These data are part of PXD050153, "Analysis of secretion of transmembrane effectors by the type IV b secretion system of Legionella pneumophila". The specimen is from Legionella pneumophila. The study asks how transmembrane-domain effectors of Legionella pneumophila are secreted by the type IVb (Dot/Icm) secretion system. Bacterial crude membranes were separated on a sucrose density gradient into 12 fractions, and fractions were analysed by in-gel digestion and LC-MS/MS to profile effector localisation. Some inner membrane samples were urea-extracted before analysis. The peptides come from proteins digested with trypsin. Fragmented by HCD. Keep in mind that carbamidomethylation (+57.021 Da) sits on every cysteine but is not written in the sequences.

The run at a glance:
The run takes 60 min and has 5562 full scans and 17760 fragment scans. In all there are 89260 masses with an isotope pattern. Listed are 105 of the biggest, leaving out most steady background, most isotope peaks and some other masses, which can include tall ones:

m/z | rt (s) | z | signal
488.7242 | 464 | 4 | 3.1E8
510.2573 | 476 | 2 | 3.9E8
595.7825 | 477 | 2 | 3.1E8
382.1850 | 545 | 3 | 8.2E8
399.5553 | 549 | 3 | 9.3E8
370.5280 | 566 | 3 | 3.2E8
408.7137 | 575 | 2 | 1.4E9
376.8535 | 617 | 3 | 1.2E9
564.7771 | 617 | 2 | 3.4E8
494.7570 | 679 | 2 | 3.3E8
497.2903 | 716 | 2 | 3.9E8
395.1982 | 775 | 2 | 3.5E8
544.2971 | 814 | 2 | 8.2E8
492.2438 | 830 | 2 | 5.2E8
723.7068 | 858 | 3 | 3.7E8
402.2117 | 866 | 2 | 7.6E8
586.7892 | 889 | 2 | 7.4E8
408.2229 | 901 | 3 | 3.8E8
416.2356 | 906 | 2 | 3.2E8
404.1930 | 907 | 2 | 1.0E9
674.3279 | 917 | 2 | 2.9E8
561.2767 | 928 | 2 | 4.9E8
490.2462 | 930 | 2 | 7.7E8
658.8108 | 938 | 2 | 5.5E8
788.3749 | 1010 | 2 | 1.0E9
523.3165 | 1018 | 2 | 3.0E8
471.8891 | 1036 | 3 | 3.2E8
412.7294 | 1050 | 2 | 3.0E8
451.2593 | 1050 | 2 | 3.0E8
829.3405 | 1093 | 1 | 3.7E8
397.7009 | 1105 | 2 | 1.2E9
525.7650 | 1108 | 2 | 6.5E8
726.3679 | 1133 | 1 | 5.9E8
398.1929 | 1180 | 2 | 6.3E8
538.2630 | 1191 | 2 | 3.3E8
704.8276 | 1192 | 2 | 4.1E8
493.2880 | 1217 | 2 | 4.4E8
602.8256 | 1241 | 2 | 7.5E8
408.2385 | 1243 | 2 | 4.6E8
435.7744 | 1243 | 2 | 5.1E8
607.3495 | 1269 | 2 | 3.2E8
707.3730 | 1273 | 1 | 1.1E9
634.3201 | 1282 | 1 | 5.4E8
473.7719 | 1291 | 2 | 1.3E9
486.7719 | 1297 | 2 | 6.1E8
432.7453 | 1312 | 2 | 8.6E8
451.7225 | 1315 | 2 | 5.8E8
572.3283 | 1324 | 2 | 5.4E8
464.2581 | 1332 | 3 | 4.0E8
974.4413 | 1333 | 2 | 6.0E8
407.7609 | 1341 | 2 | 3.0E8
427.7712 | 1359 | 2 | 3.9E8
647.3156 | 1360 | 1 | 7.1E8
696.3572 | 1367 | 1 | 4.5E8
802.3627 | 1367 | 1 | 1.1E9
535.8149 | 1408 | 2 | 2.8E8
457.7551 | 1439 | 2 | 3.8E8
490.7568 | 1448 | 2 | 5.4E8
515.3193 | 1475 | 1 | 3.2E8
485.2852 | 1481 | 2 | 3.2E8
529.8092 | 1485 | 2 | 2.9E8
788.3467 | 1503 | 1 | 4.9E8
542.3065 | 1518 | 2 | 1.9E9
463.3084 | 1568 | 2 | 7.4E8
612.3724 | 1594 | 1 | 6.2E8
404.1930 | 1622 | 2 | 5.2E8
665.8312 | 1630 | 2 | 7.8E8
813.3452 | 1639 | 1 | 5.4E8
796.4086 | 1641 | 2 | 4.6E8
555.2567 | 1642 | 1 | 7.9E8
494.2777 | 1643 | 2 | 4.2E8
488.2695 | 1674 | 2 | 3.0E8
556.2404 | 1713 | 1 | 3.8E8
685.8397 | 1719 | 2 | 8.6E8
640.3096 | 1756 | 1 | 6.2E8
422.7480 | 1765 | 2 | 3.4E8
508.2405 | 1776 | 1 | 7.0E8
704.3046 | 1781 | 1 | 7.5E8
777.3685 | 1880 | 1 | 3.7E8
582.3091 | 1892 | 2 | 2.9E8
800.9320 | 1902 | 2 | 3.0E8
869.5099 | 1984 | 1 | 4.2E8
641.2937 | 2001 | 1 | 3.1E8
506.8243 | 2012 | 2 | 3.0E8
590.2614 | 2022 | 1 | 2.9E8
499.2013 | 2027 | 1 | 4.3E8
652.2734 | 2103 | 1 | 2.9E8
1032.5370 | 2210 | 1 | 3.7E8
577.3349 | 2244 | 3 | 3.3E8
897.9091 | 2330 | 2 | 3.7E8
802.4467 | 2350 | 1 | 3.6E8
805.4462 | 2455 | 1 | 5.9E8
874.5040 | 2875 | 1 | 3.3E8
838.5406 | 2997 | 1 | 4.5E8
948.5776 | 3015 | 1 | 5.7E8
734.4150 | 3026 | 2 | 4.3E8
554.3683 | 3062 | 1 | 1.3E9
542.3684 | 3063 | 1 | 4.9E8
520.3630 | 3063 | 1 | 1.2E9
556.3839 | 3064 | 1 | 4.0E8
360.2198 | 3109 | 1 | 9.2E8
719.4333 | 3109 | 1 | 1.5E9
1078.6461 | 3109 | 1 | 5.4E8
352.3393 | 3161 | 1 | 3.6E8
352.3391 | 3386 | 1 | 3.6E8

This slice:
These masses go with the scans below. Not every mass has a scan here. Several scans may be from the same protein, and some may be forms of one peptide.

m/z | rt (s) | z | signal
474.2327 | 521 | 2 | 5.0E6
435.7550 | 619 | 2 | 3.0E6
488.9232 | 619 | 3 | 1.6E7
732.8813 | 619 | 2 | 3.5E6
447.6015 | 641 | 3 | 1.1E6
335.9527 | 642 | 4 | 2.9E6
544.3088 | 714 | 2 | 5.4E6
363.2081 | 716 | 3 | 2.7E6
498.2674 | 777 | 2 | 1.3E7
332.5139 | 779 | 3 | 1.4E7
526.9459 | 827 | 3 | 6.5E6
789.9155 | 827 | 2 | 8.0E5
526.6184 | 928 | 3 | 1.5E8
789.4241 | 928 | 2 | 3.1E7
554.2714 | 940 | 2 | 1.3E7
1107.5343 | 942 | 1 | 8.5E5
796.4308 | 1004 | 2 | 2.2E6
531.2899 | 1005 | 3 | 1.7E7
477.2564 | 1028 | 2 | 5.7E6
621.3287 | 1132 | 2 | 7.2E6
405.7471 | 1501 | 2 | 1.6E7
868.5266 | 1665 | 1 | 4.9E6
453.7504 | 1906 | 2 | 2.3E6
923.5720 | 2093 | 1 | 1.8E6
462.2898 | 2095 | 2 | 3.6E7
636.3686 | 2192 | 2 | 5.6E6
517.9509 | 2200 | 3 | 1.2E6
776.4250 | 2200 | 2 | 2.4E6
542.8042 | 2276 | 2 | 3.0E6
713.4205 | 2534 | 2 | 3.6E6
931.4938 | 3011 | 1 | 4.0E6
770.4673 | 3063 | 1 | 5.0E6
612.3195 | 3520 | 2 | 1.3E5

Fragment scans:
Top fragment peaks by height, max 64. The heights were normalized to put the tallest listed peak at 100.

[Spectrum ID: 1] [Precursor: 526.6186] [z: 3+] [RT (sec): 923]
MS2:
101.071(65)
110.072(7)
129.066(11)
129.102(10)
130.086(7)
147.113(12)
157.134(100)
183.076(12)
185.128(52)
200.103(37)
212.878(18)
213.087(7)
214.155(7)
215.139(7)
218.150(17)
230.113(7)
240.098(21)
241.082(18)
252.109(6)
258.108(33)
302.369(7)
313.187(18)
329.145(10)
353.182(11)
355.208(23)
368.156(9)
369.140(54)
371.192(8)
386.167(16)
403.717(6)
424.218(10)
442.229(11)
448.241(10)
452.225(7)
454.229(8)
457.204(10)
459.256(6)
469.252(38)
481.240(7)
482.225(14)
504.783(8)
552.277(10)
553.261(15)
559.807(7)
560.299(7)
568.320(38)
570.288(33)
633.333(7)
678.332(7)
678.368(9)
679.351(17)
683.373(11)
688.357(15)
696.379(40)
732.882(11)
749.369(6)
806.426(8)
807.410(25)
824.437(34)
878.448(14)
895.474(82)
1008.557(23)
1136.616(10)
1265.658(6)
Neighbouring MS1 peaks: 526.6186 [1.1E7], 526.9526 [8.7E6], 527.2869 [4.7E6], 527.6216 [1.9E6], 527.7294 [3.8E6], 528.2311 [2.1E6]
Possible sequences: {"LAQEQIAQQVNHAK": "very high"}
From: ATP synthase subunit b (atpF, Q5ZR97)
Labelled peaks: 147.113 is y1, 218.150 is y2, 355.208 is y3, 469.252 is y4, 568.320 is y5, 696.379 is y6, 824.437 is y7, 895.474 is y8, 448.241 is y8^2+, 1008.557 is y9, 504.783 is y9^2+, 1136.616 is y10, 1265.658 is y11, 633.333 is y11^2+, 732.882 is y13^2+, 185.128 is b2, 313.187 is b3, 442.229 is b4, 570.288 is b5, 683.373 is b6, 129.102 is y1-H2O, 130.086 is y1-NH3, 452.225 is y4-NH3, 679.351 is y6-NH3, 807.410 is y7-NH3, 878.448 is y8-NH3, 560.299 is y10-NH3^2+, 688.357 is y12-H2O^2+, 424.218 is b4-H2O, 552.277 is b5-H2O, 553.261 is b5-NH3, 157.134 is a2, 200.103 is internal-AQ, 230.113 is internal-QE-CO, 240.098 is internal-QE-H2O, 252.109 is internal-NH, 258.108 is internal-QE, 329.145 is internal-AQE, 353.182 is internal-EQI-H2O, 368.156 is internal-QEQ-H2O, 371.192 is internal-EQI, 386.167 is internal-QEQ, 457.204 is internal-AQEQ, 101.071 is imm(Q), 110.072 is imm(H)

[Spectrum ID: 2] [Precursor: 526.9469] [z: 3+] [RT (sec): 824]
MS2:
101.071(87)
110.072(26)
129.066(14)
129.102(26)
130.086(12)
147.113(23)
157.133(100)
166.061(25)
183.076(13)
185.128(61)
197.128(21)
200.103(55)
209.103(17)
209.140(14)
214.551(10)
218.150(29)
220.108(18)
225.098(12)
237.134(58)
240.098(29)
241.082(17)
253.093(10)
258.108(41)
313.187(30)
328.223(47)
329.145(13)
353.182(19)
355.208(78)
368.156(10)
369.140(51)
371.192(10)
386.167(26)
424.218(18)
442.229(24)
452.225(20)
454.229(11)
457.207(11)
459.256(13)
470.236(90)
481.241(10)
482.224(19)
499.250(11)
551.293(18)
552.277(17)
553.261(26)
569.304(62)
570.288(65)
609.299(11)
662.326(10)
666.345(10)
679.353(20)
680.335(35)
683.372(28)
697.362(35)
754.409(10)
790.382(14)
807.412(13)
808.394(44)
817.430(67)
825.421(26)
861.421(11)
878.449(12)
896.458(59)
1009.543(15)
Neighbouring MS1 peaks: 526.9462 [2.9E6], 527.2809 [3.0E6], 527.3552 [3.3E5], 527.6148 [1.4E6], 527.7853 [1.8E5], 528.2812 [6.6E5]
Against scan 1, the neutral mass is about 0.98 Da heavier. Shared peaks include scan 1's b2, b3, b4, b5, b6, y1, y2 and y3. Moved by the same mass: scan 1's y4 to 470.236, y5 to 569.304, y6 to 697.362, y7 to 825.421, y8 to 896.458.
Possible sequences: {"LAQEQIAQQVN(deam)HAK": "very high"}
From: ATP synthase subunit b (atpF, Q5ZR97)
Labelled peaks: 147.113 is y1, 218.150 is y2, 355.208 is y3, 470.236 is y4, 569.304 is y5, 697.362 is y6, 825.421 is y7, 896.458 is y8, 1009.543 is y9, 185.128 is b2, 313.187 is b3, 442.229 is b4, 570.288 is b5, 683.372 is b6, 754.409 is b7, 129.102 is y1-H2O, 130.086 is y1-NH3, 452.225 is y4-H2O, 680.335 is y6-NH3, 808.394 is y7-NH3, 424.218 is b4-H2O, 552.277 is b5-H2O, 553.261 is b5-NH3, 666.345 is b6-NH3, 157.133 is a2, 200.103 is internal-AQ, 209.103 is internal-HA, 225.098 is internal-N(deam)H-CO, 240.098 is internal-QE-H2O, 253.093 is internal-N(deam)H, 258.108 is internal-QE, 329.145 is internal-AQE, 353.182 is internal-EQI-H2O, 368.156 is internal-QEQ-H2O, 371.192 is internal-EQI, 386.167 is internal-QEQ, 457.207 is internal-AQEQ, 499.250 is internal-QEQI, 101.071 is imm(Q), 110.072 is imm(H)

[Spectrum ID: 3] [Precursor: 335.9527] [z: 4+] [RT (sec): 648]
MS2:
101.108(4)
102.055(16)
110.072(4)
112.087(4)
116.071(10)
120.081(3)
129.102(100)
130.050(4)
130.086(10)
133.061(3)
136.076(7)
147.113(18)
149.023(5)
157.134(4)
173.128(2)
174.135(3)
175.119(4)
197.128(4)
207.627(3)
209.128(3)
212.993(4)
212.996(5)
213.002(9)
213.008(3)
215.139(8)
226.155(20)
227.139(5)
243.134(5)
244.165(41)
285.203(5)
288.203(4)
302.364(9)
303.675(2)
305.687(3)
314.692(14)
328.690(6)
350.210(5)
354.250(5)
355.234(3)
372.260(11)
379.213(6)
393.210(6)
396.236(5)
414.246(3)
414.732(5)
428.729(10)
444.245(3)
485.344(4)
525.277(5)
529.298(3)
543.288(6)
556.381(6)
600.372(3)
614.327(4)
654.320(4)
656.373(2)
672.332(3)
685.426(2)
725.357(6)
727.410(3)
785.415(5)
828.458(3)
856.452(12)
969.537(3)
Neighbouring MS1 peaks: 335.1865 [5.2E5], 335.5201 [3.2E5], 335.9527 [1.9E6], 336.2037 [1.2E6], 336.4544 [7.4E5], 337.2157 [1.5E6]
Possible sequences: {"RKEELEALKPK": "very high"}
From: Lpg0634 family Dot/Icm T4SS effector (O6C86_12840, A0AAP8XS98)
Labelled peaks: 147.113 is y1, 244.165 is y2, 372.260 is y3, 485.344 is y4, 556.381 is y5, 685.426 is y6, 285.203 is b2, 414.246 is b3, 207.627 is b3^2+, 543.288 is b4, 656.373 is b5, 328.690 is b5^2+, 785.415 is b6, 393.210 is b6^2+, 856.452 is b7, 428.729 is b7^2+, 969.537 is b8, 129.102 is y1-H2O, 130.086 is y1-NH3, 226.155 is y2-H2O, 227.139 is y2-NH3, 354.250 is y3-H2O, 355.234 is y3-NH3, 396.236 is b3-H2O, 525.277 is b4-H2O, 828.458 is a7, 101.108 is imm(K), 102.055 is imm(E), 112.087 is imm(R-NH3)

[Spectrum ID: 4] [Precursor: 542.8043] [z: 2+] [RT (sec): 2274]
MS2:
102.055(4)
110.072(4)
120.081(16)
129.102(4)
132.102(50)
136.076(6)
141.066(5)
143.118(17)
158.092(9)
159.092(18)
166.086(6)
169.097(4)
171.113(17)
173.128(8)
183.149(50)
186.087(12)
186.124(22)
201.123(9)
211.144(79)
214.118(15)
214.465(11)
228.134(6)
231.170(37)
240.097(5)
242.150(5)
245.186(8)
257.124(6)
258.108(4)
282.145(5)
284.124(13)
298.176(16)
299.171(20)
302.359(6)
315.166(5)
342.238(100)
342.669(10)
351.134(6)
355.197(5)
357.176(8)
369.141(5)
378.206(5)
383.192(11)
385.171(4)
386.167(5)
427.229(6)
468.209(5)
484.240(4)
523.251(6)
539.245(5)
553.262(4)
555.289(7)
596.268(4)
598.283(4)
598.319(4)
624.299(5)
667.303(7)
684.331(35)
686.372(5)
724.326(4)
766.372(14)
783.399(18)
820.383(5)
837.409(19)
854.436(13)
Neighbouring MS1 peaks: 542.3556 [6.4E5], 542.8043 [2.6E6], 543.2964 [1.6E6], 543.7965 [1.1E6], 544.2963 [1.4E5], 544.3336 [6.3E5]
Possible sequences: {"NALQQEVAVL": "very high"}
From: HlyD family secretion protein (JBK99_11025, A0AAN5Q2W6)
Labelled peaks: 132.102 is y1, 231.170 is y2, 186.087 is b2, 299.171 is b3, 427.229 is b4, 555.289 is b5, 684.331 is b6, 783.399 is b7, 854.436 is b8, 282.145 is b3-NH3, 667.303 is b6-NH3, 766.372 is b7-NH3, 837.409 is b8-NH3, 158.092 is a2, 357.176 is internal-QEV, 386.167 is internal-QQE, 102.055 is imm(E)

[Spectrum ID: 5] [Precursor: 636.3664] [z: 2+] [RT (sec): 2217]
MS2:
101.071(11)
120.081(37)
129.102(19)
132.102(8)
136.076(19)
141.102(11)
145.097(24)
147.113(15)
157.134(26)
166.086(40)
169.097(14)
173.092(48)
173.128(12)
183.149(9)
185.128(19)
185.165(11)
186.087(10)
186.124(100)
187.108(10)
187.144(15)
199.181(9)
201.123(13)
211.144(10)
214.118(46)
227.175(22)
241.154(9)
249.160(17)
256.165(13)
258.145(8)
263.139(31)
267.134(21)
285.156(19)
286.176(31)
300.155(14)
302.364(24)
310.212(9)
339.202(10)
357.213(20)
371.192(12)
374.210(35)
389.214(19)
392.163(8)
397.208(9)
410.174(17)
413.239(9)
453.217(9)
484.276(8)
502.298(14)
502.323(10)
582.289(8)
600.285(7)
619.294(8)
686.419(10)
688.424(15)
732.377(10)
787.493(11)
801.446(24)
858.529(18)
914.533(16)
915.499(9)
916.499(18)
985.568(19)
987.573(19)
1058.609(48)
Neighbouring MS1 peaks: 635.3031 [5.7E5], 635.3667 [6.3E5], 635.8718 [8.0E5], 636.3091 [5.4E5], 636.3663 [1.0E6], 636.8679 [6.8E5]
Possible sequences: {"NVAEAVSVLELK": "very high"}
From: HlyD family secretion protein (JBK99_11025, A0AAN5Q2W6)
Labelled peaks: 147.113 is y1, 502.323 is y4, 688.424 is y6, 787.493 is y7, 858.529 is y8, 987.573 is y9, 1058.609 is y10, 214.118 is b2, 285.156 is b3, 129.102 is y1-H2O, 186.124 is a2, 258.145 is internal-AVS, 286.176 is internal-VSV, 300.155 is internal-VAE, 357.213 is internal-AVSV, 371.192 is internal-VAEA

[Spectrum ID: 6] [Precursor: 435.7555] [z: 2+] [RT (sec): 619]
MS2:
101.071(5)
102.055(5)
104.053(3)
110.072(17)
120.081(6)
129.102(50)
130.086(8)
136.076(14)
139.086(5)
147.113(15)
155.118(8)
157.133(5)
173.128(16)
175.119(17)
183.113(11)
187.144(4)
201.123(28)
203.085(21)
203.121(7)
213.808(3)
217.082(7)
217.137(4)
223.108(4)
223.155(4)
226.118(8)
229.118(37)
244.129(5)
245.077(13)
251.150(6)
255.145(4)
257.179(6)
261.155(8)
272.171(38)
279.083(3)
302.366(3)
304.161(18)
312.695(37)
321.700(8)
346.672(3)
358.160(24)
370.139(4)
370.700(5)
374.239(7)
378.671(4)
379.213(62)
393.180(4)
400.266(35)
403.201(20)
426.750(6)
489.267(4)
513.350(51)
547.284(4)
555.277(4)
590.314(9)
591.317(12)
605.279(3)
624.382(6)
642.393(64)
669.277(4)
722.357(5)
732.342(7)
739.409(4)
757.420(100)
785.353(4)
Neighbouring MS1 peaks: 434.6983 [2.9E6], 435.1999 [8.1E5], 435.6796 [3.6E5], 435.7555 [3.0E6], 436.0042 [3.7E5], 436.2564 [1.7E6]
Possible sequences: {"IDELKPR": "very high"}
From: Lpg0634 family Dot/Icm T4SS effector (O6C86_12840, A0AAP8XS98)
Labelled peaks: 175.119 is y1, 272.171 is y2, 400.266 is y3, 513.350 is y4, 257.179 is y4^2+, 642.393 is y5, 321.700 is y5^2+, 757.420 is y6, 379.213 is y6^2+, 229.118 is b2, 358.160 is b3, 255.145 is y2-NH3, 624.382 is y5-H2O, 312.695 is y5-H2O^2+, 739.409 is y6-H2O, 370.700 is y6-NH3^2+, 201.123 is a2, 426.750 is precursor-H2O^2+, 217.082 is internal-DE-CO, 245.077 is internal-DE, 102.055 is imm(E)

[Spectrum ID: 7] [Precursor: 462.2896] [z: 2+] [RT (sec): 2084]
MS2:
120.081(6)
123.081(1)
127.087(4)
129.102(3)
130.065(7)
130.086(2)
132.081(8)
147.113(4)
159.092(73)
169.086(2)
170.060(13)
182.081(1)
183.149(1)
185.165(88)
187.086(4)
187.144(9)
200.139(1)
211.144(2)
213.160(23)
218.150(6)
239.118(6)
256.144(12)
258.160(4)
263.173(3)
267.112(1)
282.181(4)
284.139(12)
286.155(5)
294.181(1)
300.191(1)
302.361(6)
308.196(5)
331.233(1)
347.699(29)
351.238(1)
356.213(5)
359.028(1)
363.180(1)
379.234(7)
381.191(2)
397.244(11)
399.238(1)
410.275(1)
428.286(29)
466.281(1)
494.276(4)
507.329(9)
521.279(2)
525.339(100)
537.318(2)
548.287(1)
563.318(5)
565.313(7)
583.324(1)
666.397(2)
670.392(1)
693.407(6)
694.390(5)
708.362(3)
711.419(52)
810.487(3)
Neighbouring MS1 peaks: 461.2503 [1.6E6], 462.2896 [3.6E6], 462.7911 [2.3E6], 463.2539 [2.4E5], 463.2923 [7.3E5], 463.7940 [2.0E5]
Possible sequences: {"LVWPPLAK": "very high"}
From: ATP synthase subunit b (atpF, Q5ZR97)
Labelled peaks: 147.113 is y1, 218.150 is y2, 331.233 is y3, 428.286 is y4, 525.339 is y5, 263.173 is y5^2+, 711.419 is y6, 356.213 is y6^2+, 810.487 is y7, 213.160 is b2, 399.238 is b3, 129.102 is y1-H2O, 130.086 is y1-NH3, 200.139 is y2-H2O, 410.275 is y4-H2O, 694.390 is y6-NH3, 347.699 is y6-NH3^2+, 185.165 is a2, 183.149 is internal-PL-CO, 211.144 is internal-PL, 256.144 is internal-WP-CO, 258.160 is internal-VW-CO, 282.181 is internal-PLA, 284.139 is internal-WP, 286.155 is internal-VW, 308.196 is internal-PPL, 379.234 is internal-PPLA, 381.191 is internal-WPP, 494.276 is internal-WPPL, 159.092 is imm(W)

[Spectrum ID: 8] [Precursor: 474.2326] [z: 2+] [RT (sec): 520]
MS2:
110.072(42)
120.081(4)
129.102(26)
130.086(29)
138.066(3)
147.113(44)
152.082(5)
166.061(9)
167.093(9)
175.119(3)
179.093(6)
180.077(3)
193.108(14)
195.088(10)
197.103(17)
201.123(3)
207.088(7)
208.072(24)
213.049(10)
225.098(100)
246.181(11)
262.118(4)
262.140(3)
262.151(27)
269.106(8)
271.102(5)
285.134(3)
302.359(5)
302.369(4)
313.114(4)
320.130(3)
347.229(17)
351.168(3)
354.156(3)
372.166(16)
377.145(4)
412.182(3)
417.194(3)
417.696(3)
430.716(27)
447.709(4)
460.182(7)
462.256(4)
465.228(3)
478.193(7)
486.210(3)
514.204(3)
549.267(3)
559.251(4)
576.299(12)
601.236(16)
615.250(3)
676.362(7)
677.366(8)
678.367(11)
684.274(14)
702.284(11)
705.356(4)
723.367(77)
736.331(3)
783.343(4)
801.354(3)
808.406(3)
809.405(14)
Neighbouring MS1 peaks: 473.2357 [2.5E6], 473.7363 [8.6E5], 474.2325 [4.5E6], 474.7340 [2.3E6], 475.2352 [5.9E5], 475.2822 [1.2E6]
Possible sequences: {"SHFNDTVK": "very high"}
From: Lpg0634 family Dot/Icm T4SS effector (O6C86_12840, A0AAP8XS98)
Labelled peaks: 147.113 is y1, 246.181 is y2, 347.229 is y3, 462.256 is y4, 576.299 is y5, 723.367 is y6, 430.716 is y7^2+, 225.098 is b2, 372.166 is b3, 486.210 is b4, 601.236 is b5, 702.284 is b6, 801.354 is b7, 129.102 is y1-H2O, 130.086 is y1-NH3, 705.356 is y6-H2O, 207.088 is b2-H2O, 354.156 is b3-H2O, 684.274 is b6-H2O, 783.343 is b7-H2O, 197.103 is a2, 465.228 is precursor-H2O^2+, 201.123 is internal-TV, 262.118 is internal-FN, 285.134 is internal-HF, 377.145 is internal-FND, 478.193 is internal-FNDT, 514.204 is internal-HFND, 110.072 is imm(H), 120.081 is imm(F)

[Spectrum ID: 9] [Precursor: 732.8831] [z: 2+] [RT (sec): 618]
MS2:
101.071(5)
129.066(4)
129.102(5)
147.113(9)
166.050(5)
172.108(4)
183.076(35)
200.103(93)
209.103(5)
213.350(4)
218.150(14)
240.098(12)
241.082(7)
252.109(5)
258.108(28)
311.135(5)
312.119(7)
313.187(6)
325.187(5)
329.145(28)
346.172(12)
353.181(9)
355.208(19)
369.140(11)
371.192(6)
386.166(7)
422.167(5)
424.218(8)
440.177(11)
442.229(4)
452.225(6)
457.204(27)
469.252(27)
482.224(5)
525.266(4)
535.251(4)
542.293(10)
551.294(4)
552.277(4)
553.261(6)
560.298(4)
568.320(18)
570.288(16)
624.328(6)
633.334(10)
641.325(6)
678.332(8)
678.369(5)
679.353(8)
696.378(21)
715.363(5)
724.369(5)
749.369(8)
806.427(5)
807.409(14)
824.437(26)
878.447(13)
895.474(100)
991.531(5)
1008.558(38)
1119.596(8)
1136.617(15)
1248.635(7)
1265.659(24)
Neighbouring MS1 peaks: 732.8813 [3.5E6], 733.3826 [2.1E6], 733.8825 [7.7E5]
Compared with scan 1, the neutral mass is about 113.08 Da lighter. Shared peaks include that scan's y5, y6, y7, y8, y9, y10, y11 and y11^2+. Shifted by that mass: that scan's b3 to 200.103 (b2 here), b4 to 329.145 (b3 here), b5 to 457.204 (b4 here), b6 to 570.288 (b5 here).
Possible sequences: {"AQEQIAQQVNHAK": "very high"}
From: ATP synthase subunit b (atpF, Q5ZR97)
Labelled peaks: 147.113 is y1, 218.150 is y2, 355.208 is y3, 469.252 is y4, 568.320 is y5, 696.378 is y6, 824.437 is y7, 895.474 is y8, 1008.558 is y9, 1136.617 is y10, 1265.659 is y11, 633.334 is y11^2+, 200.103 is b2, 329.145 is b3, 457.204 is b4, 570.288 is b5, 641.325 is b6, 129.102 is y1-H2O, 452.225 is y4-NH3, 551.294 is y5-NH3, 679.353 is y6-NH3, 807.409 is y7-NH3, 878.447 is y8-NH3, 991.531 is y9-NH3, 1119.596 is y10-NH3, 560.298 is y10-NH3^2+, 1248.635 is y11-NH3, 624.328 is y11-H2O^2+, 183.076 is b2-NH3, 311.135 is b3-H2O, 312.119 is b3-NH3, 440.177 is b4-NH3, 552.277 is b5-H2O, 553.261 is b5-NH3, 172.108 is a2, 542.293 is a5, 724.369 is precursor-NH3^2+, 209.103 is internal-HA, 240.098 is internal-QE-H2O, 252.109 is internal-NH, 258.108 is internal-QE, 313.187 is internal-QIA, 353.181 is internal-EQI-H2O, 371.192 is internal-EQI, 386.166 is internal-QEQ, 442.229 is internal-EQIA, 101.071 is imm(Q)

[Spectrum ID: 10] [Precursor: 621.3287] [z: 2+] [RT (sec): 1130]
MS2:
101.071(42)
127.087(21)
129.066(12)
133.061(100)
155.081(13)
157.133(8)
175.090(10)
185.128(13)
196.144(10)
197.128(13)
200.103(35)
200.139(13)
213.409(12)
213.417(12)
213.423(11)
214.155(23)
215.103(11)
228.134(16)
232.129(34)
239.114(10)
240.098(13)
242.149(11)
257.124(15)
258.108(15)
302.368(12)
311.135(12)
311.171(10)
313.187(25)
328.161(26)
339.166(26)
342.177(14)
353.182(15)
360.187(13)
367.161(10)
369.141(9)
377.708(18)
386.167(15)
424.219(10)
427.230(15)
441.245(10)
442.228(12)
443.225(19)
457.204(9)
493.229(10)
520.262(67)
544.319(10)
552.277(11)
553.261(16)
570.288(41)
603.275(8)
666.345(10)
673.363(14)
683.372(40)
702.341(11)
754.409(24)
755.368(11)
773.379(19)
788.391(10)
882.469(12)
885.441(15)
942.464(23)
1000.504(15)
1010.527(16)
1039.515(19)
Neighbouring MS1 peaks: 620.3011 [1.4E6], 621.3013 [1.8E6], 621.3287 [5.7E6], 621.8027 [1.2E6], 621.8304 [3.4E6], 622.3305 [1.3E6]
Against scan 1, this peptide measures about 336.19 Da lighter. Shared peaks include scan 1's b2, b3, b4, b5 and b6. Moved by the same mass: that scan's y4 to 133.061 (y1 here), y5 to 232.129 (y2 here), y6 to 360.187 (y3 here).
Possible sequences: {"LAQEQIAQQVN": "very high"}
From: ATP synthase subunit b (atpF, Q5ZR97)
Labelled peaks: 133.061 is y1, 232.129 is y2, 360.187 is y3, 185.128 is b2, 313.187 is b3, 442.228 is b4, 570.288 is b5, 683.372 is b6, 754.409 is b7, 882.469 is b8, 1010.527 is b9, 215.103 is y2-NH3, 342.177 is y3-H2O, 1039.515 is y9-H2O, 424.219 is b4-H2O, 552.277 is b5-H2O, 553.261 is b5-NH3, 666.345 is b6-NH3, 157.133 is a2, 328.161 is internal-AQQ, 386.167 is internal-QEQ, 427.230 is internal-AQQV, 441.245 is internal-QIAQ, 457.204 is internal-AQEQ, 101.071 is imm(Q)

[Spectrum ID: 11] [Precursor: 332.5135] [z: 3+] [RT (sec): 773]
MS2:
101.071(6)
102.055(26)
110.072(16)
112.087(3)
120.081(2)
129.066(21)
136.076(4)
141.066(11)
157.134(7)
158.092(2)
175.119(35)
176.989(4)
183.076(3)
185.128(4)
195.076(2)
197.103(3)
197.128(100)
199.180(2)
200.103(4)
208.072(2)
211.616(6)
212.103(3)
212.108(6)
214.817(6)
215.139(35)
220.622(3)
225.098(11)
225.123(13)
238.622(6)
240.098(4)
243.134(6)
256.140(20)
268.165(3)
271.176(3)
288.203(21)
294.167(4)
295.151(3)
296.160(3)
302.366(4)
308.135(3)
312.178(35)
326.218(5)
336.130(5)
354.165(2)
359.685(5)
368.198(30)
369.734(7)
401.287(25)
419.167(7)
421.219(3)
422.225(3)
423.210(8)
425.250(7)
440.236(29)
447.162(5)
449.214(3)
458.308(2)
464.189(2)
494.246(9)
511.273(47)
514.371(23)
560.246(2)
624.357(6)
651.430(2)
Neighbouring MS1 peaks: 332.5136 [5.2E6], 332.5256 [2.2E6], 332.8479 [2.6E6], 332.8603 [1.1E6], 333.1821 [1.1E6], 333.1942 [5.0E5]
Possible sequences: {"ELELAQHR": "very high"}
From: ATP synthase subunit b (atpF, Q5ZR97)
Labelled peaks: 175.119 is y1, 312.178 is y2, 440.236 is y3, 220.622 is y3^2+, 511.273 is y4, 256.140 is y4^2+, 624.357 is y5, 243.134 is b2, 158.092 is y1-NH3, 294.167 is y2-H2O, 295.151 is y2-NH3, 422.225 is y3-H2O, 423.210 is y3-NH3, 212.108 is y3-NH3^2+, 494.246 is y4-NH3, 368.198 is y6-H2O^2+, 225.123 is b2-H2O, 354.165 is b3-H2O, 102.055 is a1, 215.139 is a2, 157.134 is internal-LA-CO, 185.128 is internal-LA, 200.103 is internal-AQ, 101.071 is imm(Q), 110.072 is imm(H), 112.087 is imm(R-NH3)

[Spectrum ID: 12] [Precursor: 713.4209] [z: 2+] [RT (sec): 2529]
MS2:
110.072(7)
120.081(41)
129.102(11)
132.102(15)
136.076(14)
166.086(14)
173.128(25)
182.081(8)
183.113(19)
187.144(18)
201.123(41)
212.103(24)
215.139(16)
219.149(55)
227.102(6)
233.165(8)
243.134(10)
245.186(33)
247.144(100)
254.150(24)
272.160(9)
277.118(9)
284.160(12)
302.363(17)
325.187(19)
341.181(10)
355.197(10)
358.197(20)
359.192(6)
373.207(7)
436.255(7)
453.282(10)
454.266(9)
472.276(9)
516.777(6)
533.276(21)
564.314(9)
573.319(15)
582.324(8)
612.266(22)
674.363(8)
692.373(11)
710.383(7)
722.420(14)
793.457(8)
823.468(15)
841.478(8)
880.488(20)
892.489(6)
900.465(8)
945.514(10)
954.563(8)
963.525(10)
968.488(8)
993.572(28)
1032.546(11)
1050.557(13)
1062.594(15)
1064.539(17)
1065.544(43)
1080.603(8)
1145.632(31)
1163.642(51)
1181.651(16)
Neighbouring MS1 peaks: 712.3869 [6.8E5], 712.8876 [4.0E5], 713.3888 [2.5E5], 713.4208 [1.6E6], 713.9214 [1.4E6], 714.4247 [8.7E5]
Possible sequences: {"ISATVIHTGLSTIL": "very high"}
From: Lpg0634 family Dot/Icm T4SS effector (O6C86_12840, A0AAP8XS98)
Labelled peaks: 132.102 is y1, 245.186 is y2, 841.478 is y8, 954.563 is y9, 201.123 is b2, 272.160 is b3, 373.207 is b4, 472.276 is b5, 722.420 is b7, 823.468 is b8, 880.488 is b9, 993.572 is b10, 1080.603 is b11, 1181.651 is b12, 183.113 is b2-H2O, 254.150 is b3-H2O, 355.197 is b4-H2O, 454.266 is b5-H2O, 1062.594 is b11-H2O, 1163.642 is b12-H2O, 582.324 is b12-H2O^2+, 173.128 is a2, 359.192 is internal-SATV, 110.072 is imm(H)

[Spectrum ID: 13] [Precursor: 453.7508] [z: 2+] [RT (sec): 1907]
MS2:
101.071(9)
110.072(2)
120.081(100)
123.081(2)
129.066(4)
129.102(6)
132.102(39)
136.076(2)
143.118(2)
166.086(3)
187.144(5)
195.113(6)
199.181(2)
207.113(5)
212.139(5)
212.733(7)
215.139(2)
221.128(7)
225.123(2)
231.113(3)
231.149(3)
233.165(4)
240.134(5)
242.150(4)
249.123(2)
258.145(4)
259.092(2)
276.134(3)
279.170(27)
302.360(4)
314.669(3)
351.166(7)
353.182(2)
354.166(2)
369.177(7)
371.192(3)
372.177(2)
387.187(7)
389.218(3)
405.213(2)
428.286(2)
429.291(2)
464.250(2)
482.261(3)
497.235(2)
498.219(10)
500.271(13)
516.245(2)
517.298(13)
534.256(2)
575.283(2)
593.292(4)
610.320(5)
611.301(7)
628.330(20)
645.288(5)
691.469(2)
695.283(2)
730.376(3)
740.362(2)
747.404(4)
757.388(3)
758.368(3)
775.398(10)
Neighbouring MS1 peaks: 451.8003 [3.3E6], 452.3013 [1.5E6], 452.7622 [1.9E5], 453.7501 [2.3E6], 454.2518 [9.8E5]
Possible sequences: {"KEELQFL": "very high"}
From: Lpg0634 family Dot/Icm T4SS effector (O6C86_12840, A0AAP8XS98)
Labelled peaks: 132.102 is y1, 279.170 is y2, 258.145 is b2, 387.187 is b3, 500.271 is b4, 628.330 is b5, 314.669 is b5^2+, 775.398 is b6, 389.218 is y3-H2O, 240.134 is b2-H2O, 369.177 is b3-H2O, 482.261 is b4-H2O, 610.320 is b5-H2O, 611.301 is b5-NH3, 757.388 is b6-H2O, 758.368 is b6-NH3, 747.404 is a6, 242.150 is internal-LQ, 259.092 is internal-EE, 276.134 is internal-QF, 353.182 is internal-ELQ-H2O, 354.166 is internal-EEL-H2O, 371.192 is internal-ELQ, 372.177 is internal-EEL, 101.071 is imm(Q), 120.081 is imm(F)

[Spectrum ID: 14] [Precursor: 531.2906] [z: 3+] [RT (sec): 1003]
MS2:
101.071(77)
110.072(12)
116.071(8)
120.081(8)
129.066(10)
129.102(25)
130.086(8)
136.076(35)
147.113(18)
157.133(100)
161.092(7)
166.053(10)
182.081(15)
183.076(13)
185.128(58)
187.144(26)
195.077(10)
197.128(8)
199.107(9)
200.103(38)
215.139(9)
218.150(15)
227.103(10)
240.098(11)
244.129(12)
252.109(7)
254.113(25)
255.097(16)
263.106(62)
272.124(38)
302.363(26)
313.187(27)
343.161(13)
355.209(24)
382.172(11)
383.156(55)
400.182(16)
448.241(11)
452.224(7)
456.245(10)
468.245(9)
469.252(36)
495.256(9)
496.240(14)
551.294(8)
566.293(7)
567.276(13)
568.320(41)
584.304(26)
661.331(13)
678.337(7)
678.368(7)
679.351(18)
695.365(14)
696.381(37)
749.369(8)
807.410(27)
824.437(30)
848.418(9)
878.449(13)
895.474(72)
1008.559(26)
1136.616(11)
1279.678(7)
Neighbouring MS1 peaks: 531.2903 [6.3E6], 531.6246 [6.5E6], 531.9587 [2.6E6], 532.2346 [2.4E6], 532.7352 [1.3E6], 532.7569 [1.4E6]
Relative to scan 1, this peptide measures about 14.02 Da heavier. Recurring here: that scan's y4, y5, y6, y7, y8, y8^2+, y9 and y10. Moved by the same mass: that scan's b4 to 456.245, b5 to 584.304, y11 to 1279.678.
Possible sequences: {"LAQE(me)QIAQQVNHAK": "high"}
From: ATP synthase subunit b (atpF, Q5ZR97)
Labelled peaks: 147.113 is y1, 218.150 is y2, 355.209 is y3, 469.252 is y4, 568.320 is y5, 696.381 is y6, 824.437 is y7, 895.474 is y8, 448.241 is y8^2+, 1008.559 is y9, 1136.616 is y10, 1279.678 is y11, 185.128 is b2, 313.187 is b3, 456.245 is b4, 584.304 is b5, 129.102 is y1-H2O, 130.086 is y1-NH3, 452.224 is y4-NH3, 551.294 is y5-NH3, 679.351 is y6-NH3, 807.410 is y7-NH3, 878.449 is y8-NH3, 695.365 is y12-H2O^2+, 566.293 is b5-H2O, 567.276 is b5-NH3, 157.133 is a2, 200.103 is internal-AQ, 244.129 is internal-QE(me)-CO, 252.109 is internal-NH, 254.113 is internal-QE(me)-H2O, 272.124 is internal-QE(me), 343.161 is internal-AQE(me), 382.172 is internal-QE(me)Q-H2O, 400.182 is internal-QE(me)Q, 101.071 is imm(Q), 110.072 is imm(H)

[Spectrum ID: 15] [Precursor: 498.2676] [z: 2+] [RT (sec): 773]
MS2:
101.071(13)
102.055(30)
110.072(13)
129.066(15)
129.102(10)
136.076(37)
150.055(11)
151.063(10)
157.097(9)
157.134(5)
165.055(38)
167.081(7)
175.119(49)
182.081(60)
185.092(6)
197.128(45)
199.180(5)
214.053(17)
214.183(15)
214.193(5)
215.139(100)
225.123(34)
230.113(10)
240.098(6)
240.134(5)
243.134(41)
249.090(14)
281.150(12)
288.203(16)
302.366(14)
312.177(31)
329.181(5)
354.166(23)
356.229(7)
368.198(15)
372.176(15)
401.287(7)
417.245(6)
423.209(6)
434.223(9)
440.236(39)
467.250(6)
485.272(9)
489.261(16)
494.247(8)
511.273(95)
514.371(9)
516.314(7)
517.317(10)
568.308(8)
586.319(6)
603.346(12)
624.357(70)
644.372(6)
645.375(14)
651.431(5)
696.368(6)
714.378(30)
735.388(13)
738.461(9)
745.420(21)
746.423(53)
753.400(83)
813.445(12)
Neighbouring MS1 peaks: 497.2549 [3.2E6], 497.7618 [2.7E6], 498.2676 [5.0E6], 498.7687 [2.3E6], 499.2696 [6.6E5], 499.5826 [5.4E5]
Same neutral mass as scan 11, in a different charge state and at about the same time. Recurring here: that scan's b2, y1, y2, y3, y4 and y5.
Possible sequences: {"ELELAQHR": "very high"}
From: ATP synthase subunit b (atpF, Q5ZR97)
Labelled peaks: 175.119 is y1, 312.177 is y2, 440.236 is y3, 511.273 is y4, 624.357 is y5, 753.400 is y6, 243.134 is b2, 372.176 is b3, 423.209 is y3-NH3, 494.247 is y4-NH3, 735.388 is y6-H2O, 368.198 is y6-H2O^2+, 225.123 is b2-H2O, 354.166 is b3-H2O, 467.250 is b4-H2O, 102.055 is a1, 215.139 is a2, 489.261 is precursor-H2O^2+, 101.071 is imm(Q), 110.072 is imm(H)

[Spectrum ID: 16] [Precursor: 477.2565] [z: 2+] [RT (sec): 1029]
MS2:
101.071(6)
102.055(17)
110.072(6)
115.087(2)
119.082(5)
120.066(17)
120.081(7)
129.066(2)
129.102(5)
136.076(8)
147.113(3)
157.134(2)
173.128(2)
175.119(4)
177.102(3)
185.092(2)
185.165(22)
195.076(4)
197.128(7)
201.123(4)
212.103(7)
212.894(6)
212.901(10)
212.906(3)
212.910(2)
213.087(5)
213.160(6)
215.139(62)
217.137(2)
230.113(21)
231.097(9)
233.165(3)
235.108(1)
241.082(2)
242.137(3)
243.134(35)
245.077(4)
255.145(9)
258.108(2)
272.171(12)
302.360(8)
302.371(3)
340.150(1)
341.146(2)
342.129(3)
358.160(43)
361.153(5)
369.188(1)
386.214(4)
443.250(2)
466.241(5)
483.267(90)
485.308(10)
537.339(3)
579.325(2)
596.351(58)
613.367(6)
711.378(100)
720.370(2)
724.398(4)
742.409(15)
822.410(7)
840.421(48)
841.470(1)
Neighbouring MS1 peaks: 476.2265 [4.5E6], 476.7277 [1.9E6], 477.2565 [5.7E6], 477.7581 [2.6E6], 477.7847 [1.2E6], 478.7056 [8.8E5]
Possible sequences: {"IEDLPNPR": "very high"}
From: Lpg0634 family Dot/Icm T4SS effector (O6C86_12840, A0AAP8XS98)
Labelled peaks: 175.119 is y1, 272.171 is y2, 386.214 is y3, 483.267 is y4, 242.137 is y4^2+, 596.351 is y5, 711.378 is y6, 840.421 is y7, 243.134 is b2, 358.160 is b3, 255.145 is y2-NH3, 369.188 is y3-NH3, 466.241 is y4-NH3, 579.325 is y5-NH3, 822.410 is y7-H2O, 340.150 is b3-H2O, 215.139 is a2, 212.103 is internal-PN, 245.077 is internal-ED, 102.055 is imm(E)

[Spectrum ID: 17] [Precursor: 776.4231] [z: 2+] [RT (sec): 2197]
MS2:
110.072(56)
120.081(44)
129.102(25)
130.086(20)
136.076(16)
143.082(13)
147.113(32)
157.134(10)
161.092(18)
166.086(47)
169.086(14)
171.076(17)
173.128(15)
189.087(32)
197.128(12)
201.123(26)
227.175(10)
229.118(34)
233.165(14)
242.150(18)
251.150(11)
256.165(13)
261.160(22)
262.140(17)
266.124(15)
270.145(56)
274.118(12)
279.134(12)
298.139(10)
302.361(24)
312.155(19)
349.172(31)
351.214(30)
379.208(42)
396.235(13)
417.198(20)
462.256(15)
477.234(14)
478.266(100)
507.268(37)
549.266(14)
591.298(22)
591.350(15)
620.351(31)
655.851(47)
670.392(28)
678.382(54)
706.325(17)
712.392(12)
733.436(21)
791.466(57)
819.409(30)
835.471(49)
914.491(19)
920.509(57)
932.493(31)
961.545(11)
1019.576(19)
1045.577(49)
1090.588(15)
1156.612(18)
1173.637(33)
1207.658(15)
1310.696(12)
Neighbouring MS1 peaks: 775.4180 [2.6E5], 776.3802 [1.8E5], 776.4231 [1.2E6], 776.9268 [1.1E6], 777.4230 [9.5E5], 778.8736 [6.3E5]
Possible sequences: {"GALHQLILDELSDK": "very high"}
From: Lpg0634 family Dot/Icm T4SS effector (O6C86_12840, A0AAP8XS98)
Labelled peaks: 147.113 is y1, 262.140 is y2, 349.172 is y3, 462.256 is y4, 591.298 is y5, 706.325 is y6, 819.409 is y7, 932.493 is y8, 1045.577 is y9, 1173.637 is y10, 1310.696 is y11, 655.851 is y11^2+, 712.392 is y12^2+, 242.150 is b3, 379.208 is b4, 507.268 is b5, 620.351 is b6, 733.436 is b7, 961.545 is b9, 1090.588 is b10, 129.102 is y1-H2O, 130.086 is y1-NH3, 914.491 is y8-H2O, 1156.612 is y10-NH3, 351.214 is a4, 110.072 is imm(H)

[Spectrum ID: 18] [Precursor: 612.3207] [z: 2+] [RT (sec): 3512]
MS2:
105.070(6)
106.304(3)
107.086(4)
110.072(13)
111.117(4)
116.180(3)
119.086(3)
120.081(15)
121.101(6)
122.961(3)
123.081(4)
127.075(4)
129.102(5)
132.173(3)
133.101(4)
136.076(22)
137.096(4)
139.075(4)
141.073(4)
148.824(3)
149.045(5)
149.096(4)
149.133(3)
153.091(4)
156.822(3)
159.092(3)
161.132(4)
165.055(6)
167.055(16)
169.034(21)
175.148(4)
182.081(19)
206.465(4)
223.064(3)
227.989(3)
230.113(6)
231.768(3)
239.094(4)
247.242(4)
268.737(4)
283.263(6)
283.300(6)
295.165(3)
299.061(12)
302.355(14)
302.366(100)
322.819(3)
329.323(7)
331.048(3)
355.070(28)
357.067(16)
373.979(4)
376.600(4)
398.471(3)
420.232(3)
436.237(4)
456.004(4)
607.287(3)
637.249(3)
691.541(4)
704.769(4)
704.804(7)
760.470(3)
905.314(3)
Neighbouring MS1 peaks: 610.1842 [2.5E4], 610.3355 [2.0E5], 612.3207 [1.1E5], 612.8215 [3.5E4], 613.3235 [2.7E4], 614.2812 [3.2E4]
Possible sequences: no reliable match

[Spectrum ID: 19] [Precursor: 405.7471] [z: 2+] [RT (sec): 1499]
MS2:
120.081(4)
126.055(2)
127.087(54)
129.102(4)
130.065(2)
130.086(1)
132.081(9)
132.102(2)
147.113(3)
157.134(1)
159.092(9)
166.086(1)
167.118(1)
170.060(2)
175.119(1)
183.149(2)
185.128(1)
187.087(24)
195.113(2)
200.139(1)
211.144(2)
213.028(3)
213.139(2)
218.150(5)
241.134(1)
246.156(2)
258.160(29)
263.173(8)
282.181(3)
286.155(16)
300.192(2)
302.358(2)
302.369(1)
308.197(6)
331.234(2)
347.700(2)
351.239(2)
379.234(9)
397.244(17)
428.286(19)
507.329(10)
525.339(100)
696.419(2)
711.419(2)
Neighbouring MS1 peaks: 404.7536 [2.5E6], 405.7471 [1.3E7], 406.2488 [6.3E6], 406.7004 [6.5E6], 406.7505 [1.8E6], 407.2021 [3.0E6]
Relative to scan 7, the neutral mass is about 113.09 Da lighter. Shared peaks include scan 7's y1, y2, y3, y4, y5, y5^2+ and y6. Shifted by that mass: that scan's b3 to 286.155 (b2 here).
Possible sequences: {"VWPPLAK": "very high"}
From: ATP synthase subunit b (atpF, Q5ZR97)
Labelled peaks: 147.113 is y1, 218.150 is y2, 331.234 is y3, 428.286 is y4, 525.339 is y5, 263.173 is y5^2+, 711.419 is y6, 286.155 is b2, 129.102 is y1-H2O, 130.086 is y1-NH3, 200.139 is y2-H2O, 347.700 is y6-NH3^2+, 258.160 is a2, 157.134 is internal-LA-CO, 167.118 is internal-PP-CO, 183.149 is internal-PL-CO, 185.128 is internal-LA, 195.113 is internal-PP, 211.144 is internal-PL, 282.181 is internal-PLA, 308.197 is internal-PPL, 379.234 is internal-PPLA, 159.092 is imm(W)

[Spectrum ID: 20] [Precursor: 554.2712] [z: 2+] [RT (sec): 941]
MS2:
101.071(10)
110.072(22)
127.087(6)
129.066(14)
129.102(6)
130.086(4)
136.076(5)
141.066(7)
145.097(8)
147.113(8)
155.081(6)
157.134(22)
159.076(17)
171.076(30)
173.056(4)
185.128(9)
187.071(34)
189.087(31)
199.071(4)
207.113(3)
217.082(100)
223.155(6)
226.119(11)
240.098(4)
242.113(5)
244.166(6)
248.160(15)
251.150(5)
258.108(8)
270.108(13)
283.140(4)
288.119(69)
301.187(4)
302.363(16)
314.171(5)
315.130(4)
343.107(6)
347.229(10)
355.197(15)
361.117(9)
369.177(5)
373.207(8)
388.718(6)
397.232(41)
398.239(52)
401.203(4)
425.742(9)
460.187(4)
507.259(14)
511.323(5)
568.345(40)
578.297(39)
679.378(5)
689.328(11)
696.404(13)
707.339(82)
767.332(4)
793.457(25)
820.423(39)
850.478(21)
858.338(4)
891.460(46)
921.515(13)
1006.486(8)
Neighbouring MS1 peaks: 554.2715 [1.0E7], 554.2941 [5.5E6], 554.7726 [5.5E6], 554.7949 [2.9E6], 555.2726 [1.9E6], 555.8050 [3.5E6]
Possible sequences: {"TDAIEACVTK": "very high"}
From: Lpg0634 family Dot/Icm T4SS effector (O6C86_12840, A0AAP8XS98)
Labelled peaks: 147.113 is y1, 248.160 is y2, 347.229 is y3, 507.259 is y4, 578.297 is y5, 707.339 is y6, 820.423 is y7, 891.460 is y8, 1006.486 is y9, 217.082 is b2, 288.119 is b3, 401.203 is b4, 129.102 is y1-H2O, 130.086 is y1-NH3, 689.328 is y6-H2O, 199.071 is b2-H2O, 270.108 is b3-H2O, 189.087 is a2, 373.207 is a4, 157.134 is internal-AI-CO, 159.076 is internal-DA-CO, 185.128 is internal-AI, 187.071 is internal-DA, 314.171 is internal-AIE, 343.107 is internal-EAC-H2O, 361.117 is internal-EAC, 460.187 is internal-EACV

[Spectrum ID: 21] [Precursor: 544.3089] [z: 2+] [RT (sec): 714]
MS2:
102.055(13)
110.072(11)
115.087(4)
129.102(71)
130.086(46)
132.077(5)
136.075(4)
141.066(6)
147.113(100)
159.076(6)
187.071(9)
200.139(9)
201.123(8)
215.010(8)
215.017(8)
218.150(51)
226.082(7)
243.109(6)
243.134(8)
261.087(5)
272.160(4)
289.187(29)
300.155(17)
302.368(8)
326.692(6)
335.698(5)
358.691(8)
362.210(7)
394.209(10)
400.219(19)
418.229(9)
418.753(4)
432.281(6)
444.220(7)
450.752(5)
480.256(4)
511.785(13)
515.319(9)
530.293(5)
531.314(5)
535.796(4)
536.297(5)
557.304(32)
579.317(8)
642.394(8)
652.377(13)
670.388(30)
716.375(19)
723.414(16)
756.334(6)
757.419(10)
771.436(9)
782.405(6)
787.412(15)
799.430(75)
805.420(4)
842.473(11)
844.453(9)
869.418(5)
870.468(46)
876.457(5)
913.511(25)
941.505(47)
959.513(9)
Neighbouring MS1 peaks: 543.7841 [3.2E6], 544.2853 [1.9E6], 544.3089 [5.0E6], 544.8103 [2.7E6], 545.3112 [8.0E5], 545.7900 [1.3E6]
Possible sequences: {"RASEIIEAAK": "very high"}
From: ATP synthase subunit b (atpF, Q5ZR97)
Labelled peaks: 147.113 is y1, 218.150 is y2, 289.187 is y3, 418.229 is y4, 531.314 is y5, 444.220 is b4, 557.304 is b5, 670.388 is b6, 335.698 is b6^2+, 799.430 is b7, 400.219 is b7^2+, 870.468 is b8, 941.505 is b9, 129.102 is y1-H2O, 130.086 is y1-NH3, 200.139 is y2-H2O, 201.123 is y2-NH3, 272.160 is y3-NH3, 652.377 is b6-H2O, 326.692 is b6-H2O^2+, 782.405 is b7-NH3, 642.394 is a6, 771.436 is a7, 842.473 is a8, 913.511 is a9, 535.796 is precursor-NH3^2+, 141.066 is internal-AS-H2O, 159.076 is internal-AS, 243.134 is internal-EI, 102.055 is imm(E), 536.297 is precursor-NH3^2+ 13C

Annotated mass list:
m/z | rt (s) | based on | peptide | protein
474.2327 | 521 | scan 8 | SHFNDTVK | Lpg0634 family Dot/Icm T4SS effector (A0AAP8XS98)
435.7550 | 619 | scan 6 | IDELKPR | Lpg0634 family Dot/Icm T4SS effector (A0AAP8XS98)
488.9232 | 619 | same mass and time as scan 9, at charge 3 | AQEQIAQQVNHAK | atpF
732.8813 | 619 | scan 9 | AQEQIAQQVNHAK | atpF
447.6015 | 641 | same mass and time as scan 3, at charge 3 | RKEELEALKPK | Lpg0634 family Dot/Icm T4SS effector (A0AAP8XS98)
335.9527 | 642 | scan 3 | RKEELEALKPK | Lpg0634 family Dot/Icm T4SS effector (A0AAP8XS98)
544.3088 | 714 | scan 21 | RASEIIEAAK | atpF
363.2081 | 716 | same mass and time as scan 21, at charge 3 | RASEIIEAAK | atpF
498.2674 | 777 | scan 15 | ELELAQHR | atpF
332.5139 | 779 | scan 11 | ELELAQHR | atpF
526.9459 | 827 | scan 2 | LAQEQIAQQVN(deam)HAK | atpF
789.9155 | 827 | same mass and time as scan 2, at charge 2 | LAQEQIAQQVN(deam)HAK | atpF
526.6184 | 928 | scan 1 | LAQEQIAQQVNHAK | atpF
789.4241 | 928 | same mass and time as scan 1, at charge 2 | LAQEQIAQQVNHAK | atpF
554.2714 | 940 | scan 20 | TDAIEACVTK | Lpg0634 family Dot/Icm T4SS effector (A0AAP8XS98)
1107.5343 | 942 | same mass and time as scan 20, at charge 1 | TDAIEACVTK | Lpg0634 family Dot/Icm T4SS effector (A0AAP8XS98)
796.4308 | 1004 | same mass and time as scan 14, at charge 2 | LAQE(me)QIAQQVNHAK | atpF
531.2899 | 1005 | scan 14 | LAQE(me)QIAQQVNHAK | atpF
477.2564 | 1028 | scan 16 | IEDLPNPR | Lpg0634 family Dot/Icm T4SS effector (A0AAP8XS98)
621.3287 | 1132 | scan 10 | LAQEQIAQQVN | atpF
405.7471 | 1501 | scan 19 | VWPPLAK | atpF
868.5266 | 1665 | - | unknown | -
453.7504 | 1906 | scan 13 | KEELQFL | Lpg0634 family Dot/Icm T4SS effector (A0AAP8XS98)
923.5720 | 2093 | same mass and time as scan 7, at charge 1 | LVWPPLAK | atpF
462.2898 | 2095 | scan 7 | LVWPPLAK | atpF
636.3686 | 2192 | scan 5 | NVAEAVSVLELK | HlyD family secretion protein (A0AAN5Q2W6)
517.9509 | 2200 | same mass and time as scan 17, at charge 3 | GALHQLILDELSDK | Lpg0634 family Dot/Icm T4SS effector (A0AAP8XS98)
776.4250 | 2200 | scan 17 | GALHQLILDELSDK | Lpg0634 family Dot/Icm T4SS effector (A0AAP8XS98)
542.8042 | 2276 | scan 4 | NALQQEVAVL | HlyD family secretion protein (A0AAN5Q2W6)
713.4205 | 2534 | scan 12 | ISATVIHTGLSTIL | Lpg0634 family Dot/Icm T4SS effector (A0AAP8XS98)
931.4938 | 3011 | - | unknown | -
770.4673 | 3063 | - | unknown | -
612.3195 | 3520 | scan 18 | unknown | -

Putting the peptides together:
- Scans 1, 2, 7, 9, 10, 11, 14, 15, 19 and 21: 7 peptides of ATP synthase subunit b (atpF, Q5ZR97). These scans cover residues 24-31, 53-60, 82-91 and 104-117 of its 156 residues.
- Scans 3, 6, 8, 12, 13, 16, 17 and 20: 8 peptides of Lpg0634 family Dot/Icm T4SS effector (O6C86_12840, A0AAP8XS98). These scans cover residues 17-24, 35-49, 60-66, 217-230, 298-311 and 382-402 of its 449 residues.
- Scans 4 and 5: 2 peptides of HlyD family secretion protein (JBK99_11025, A0AAN5Q2W6). These scans cover residues 159-170 and 184-193 of its 357 residues.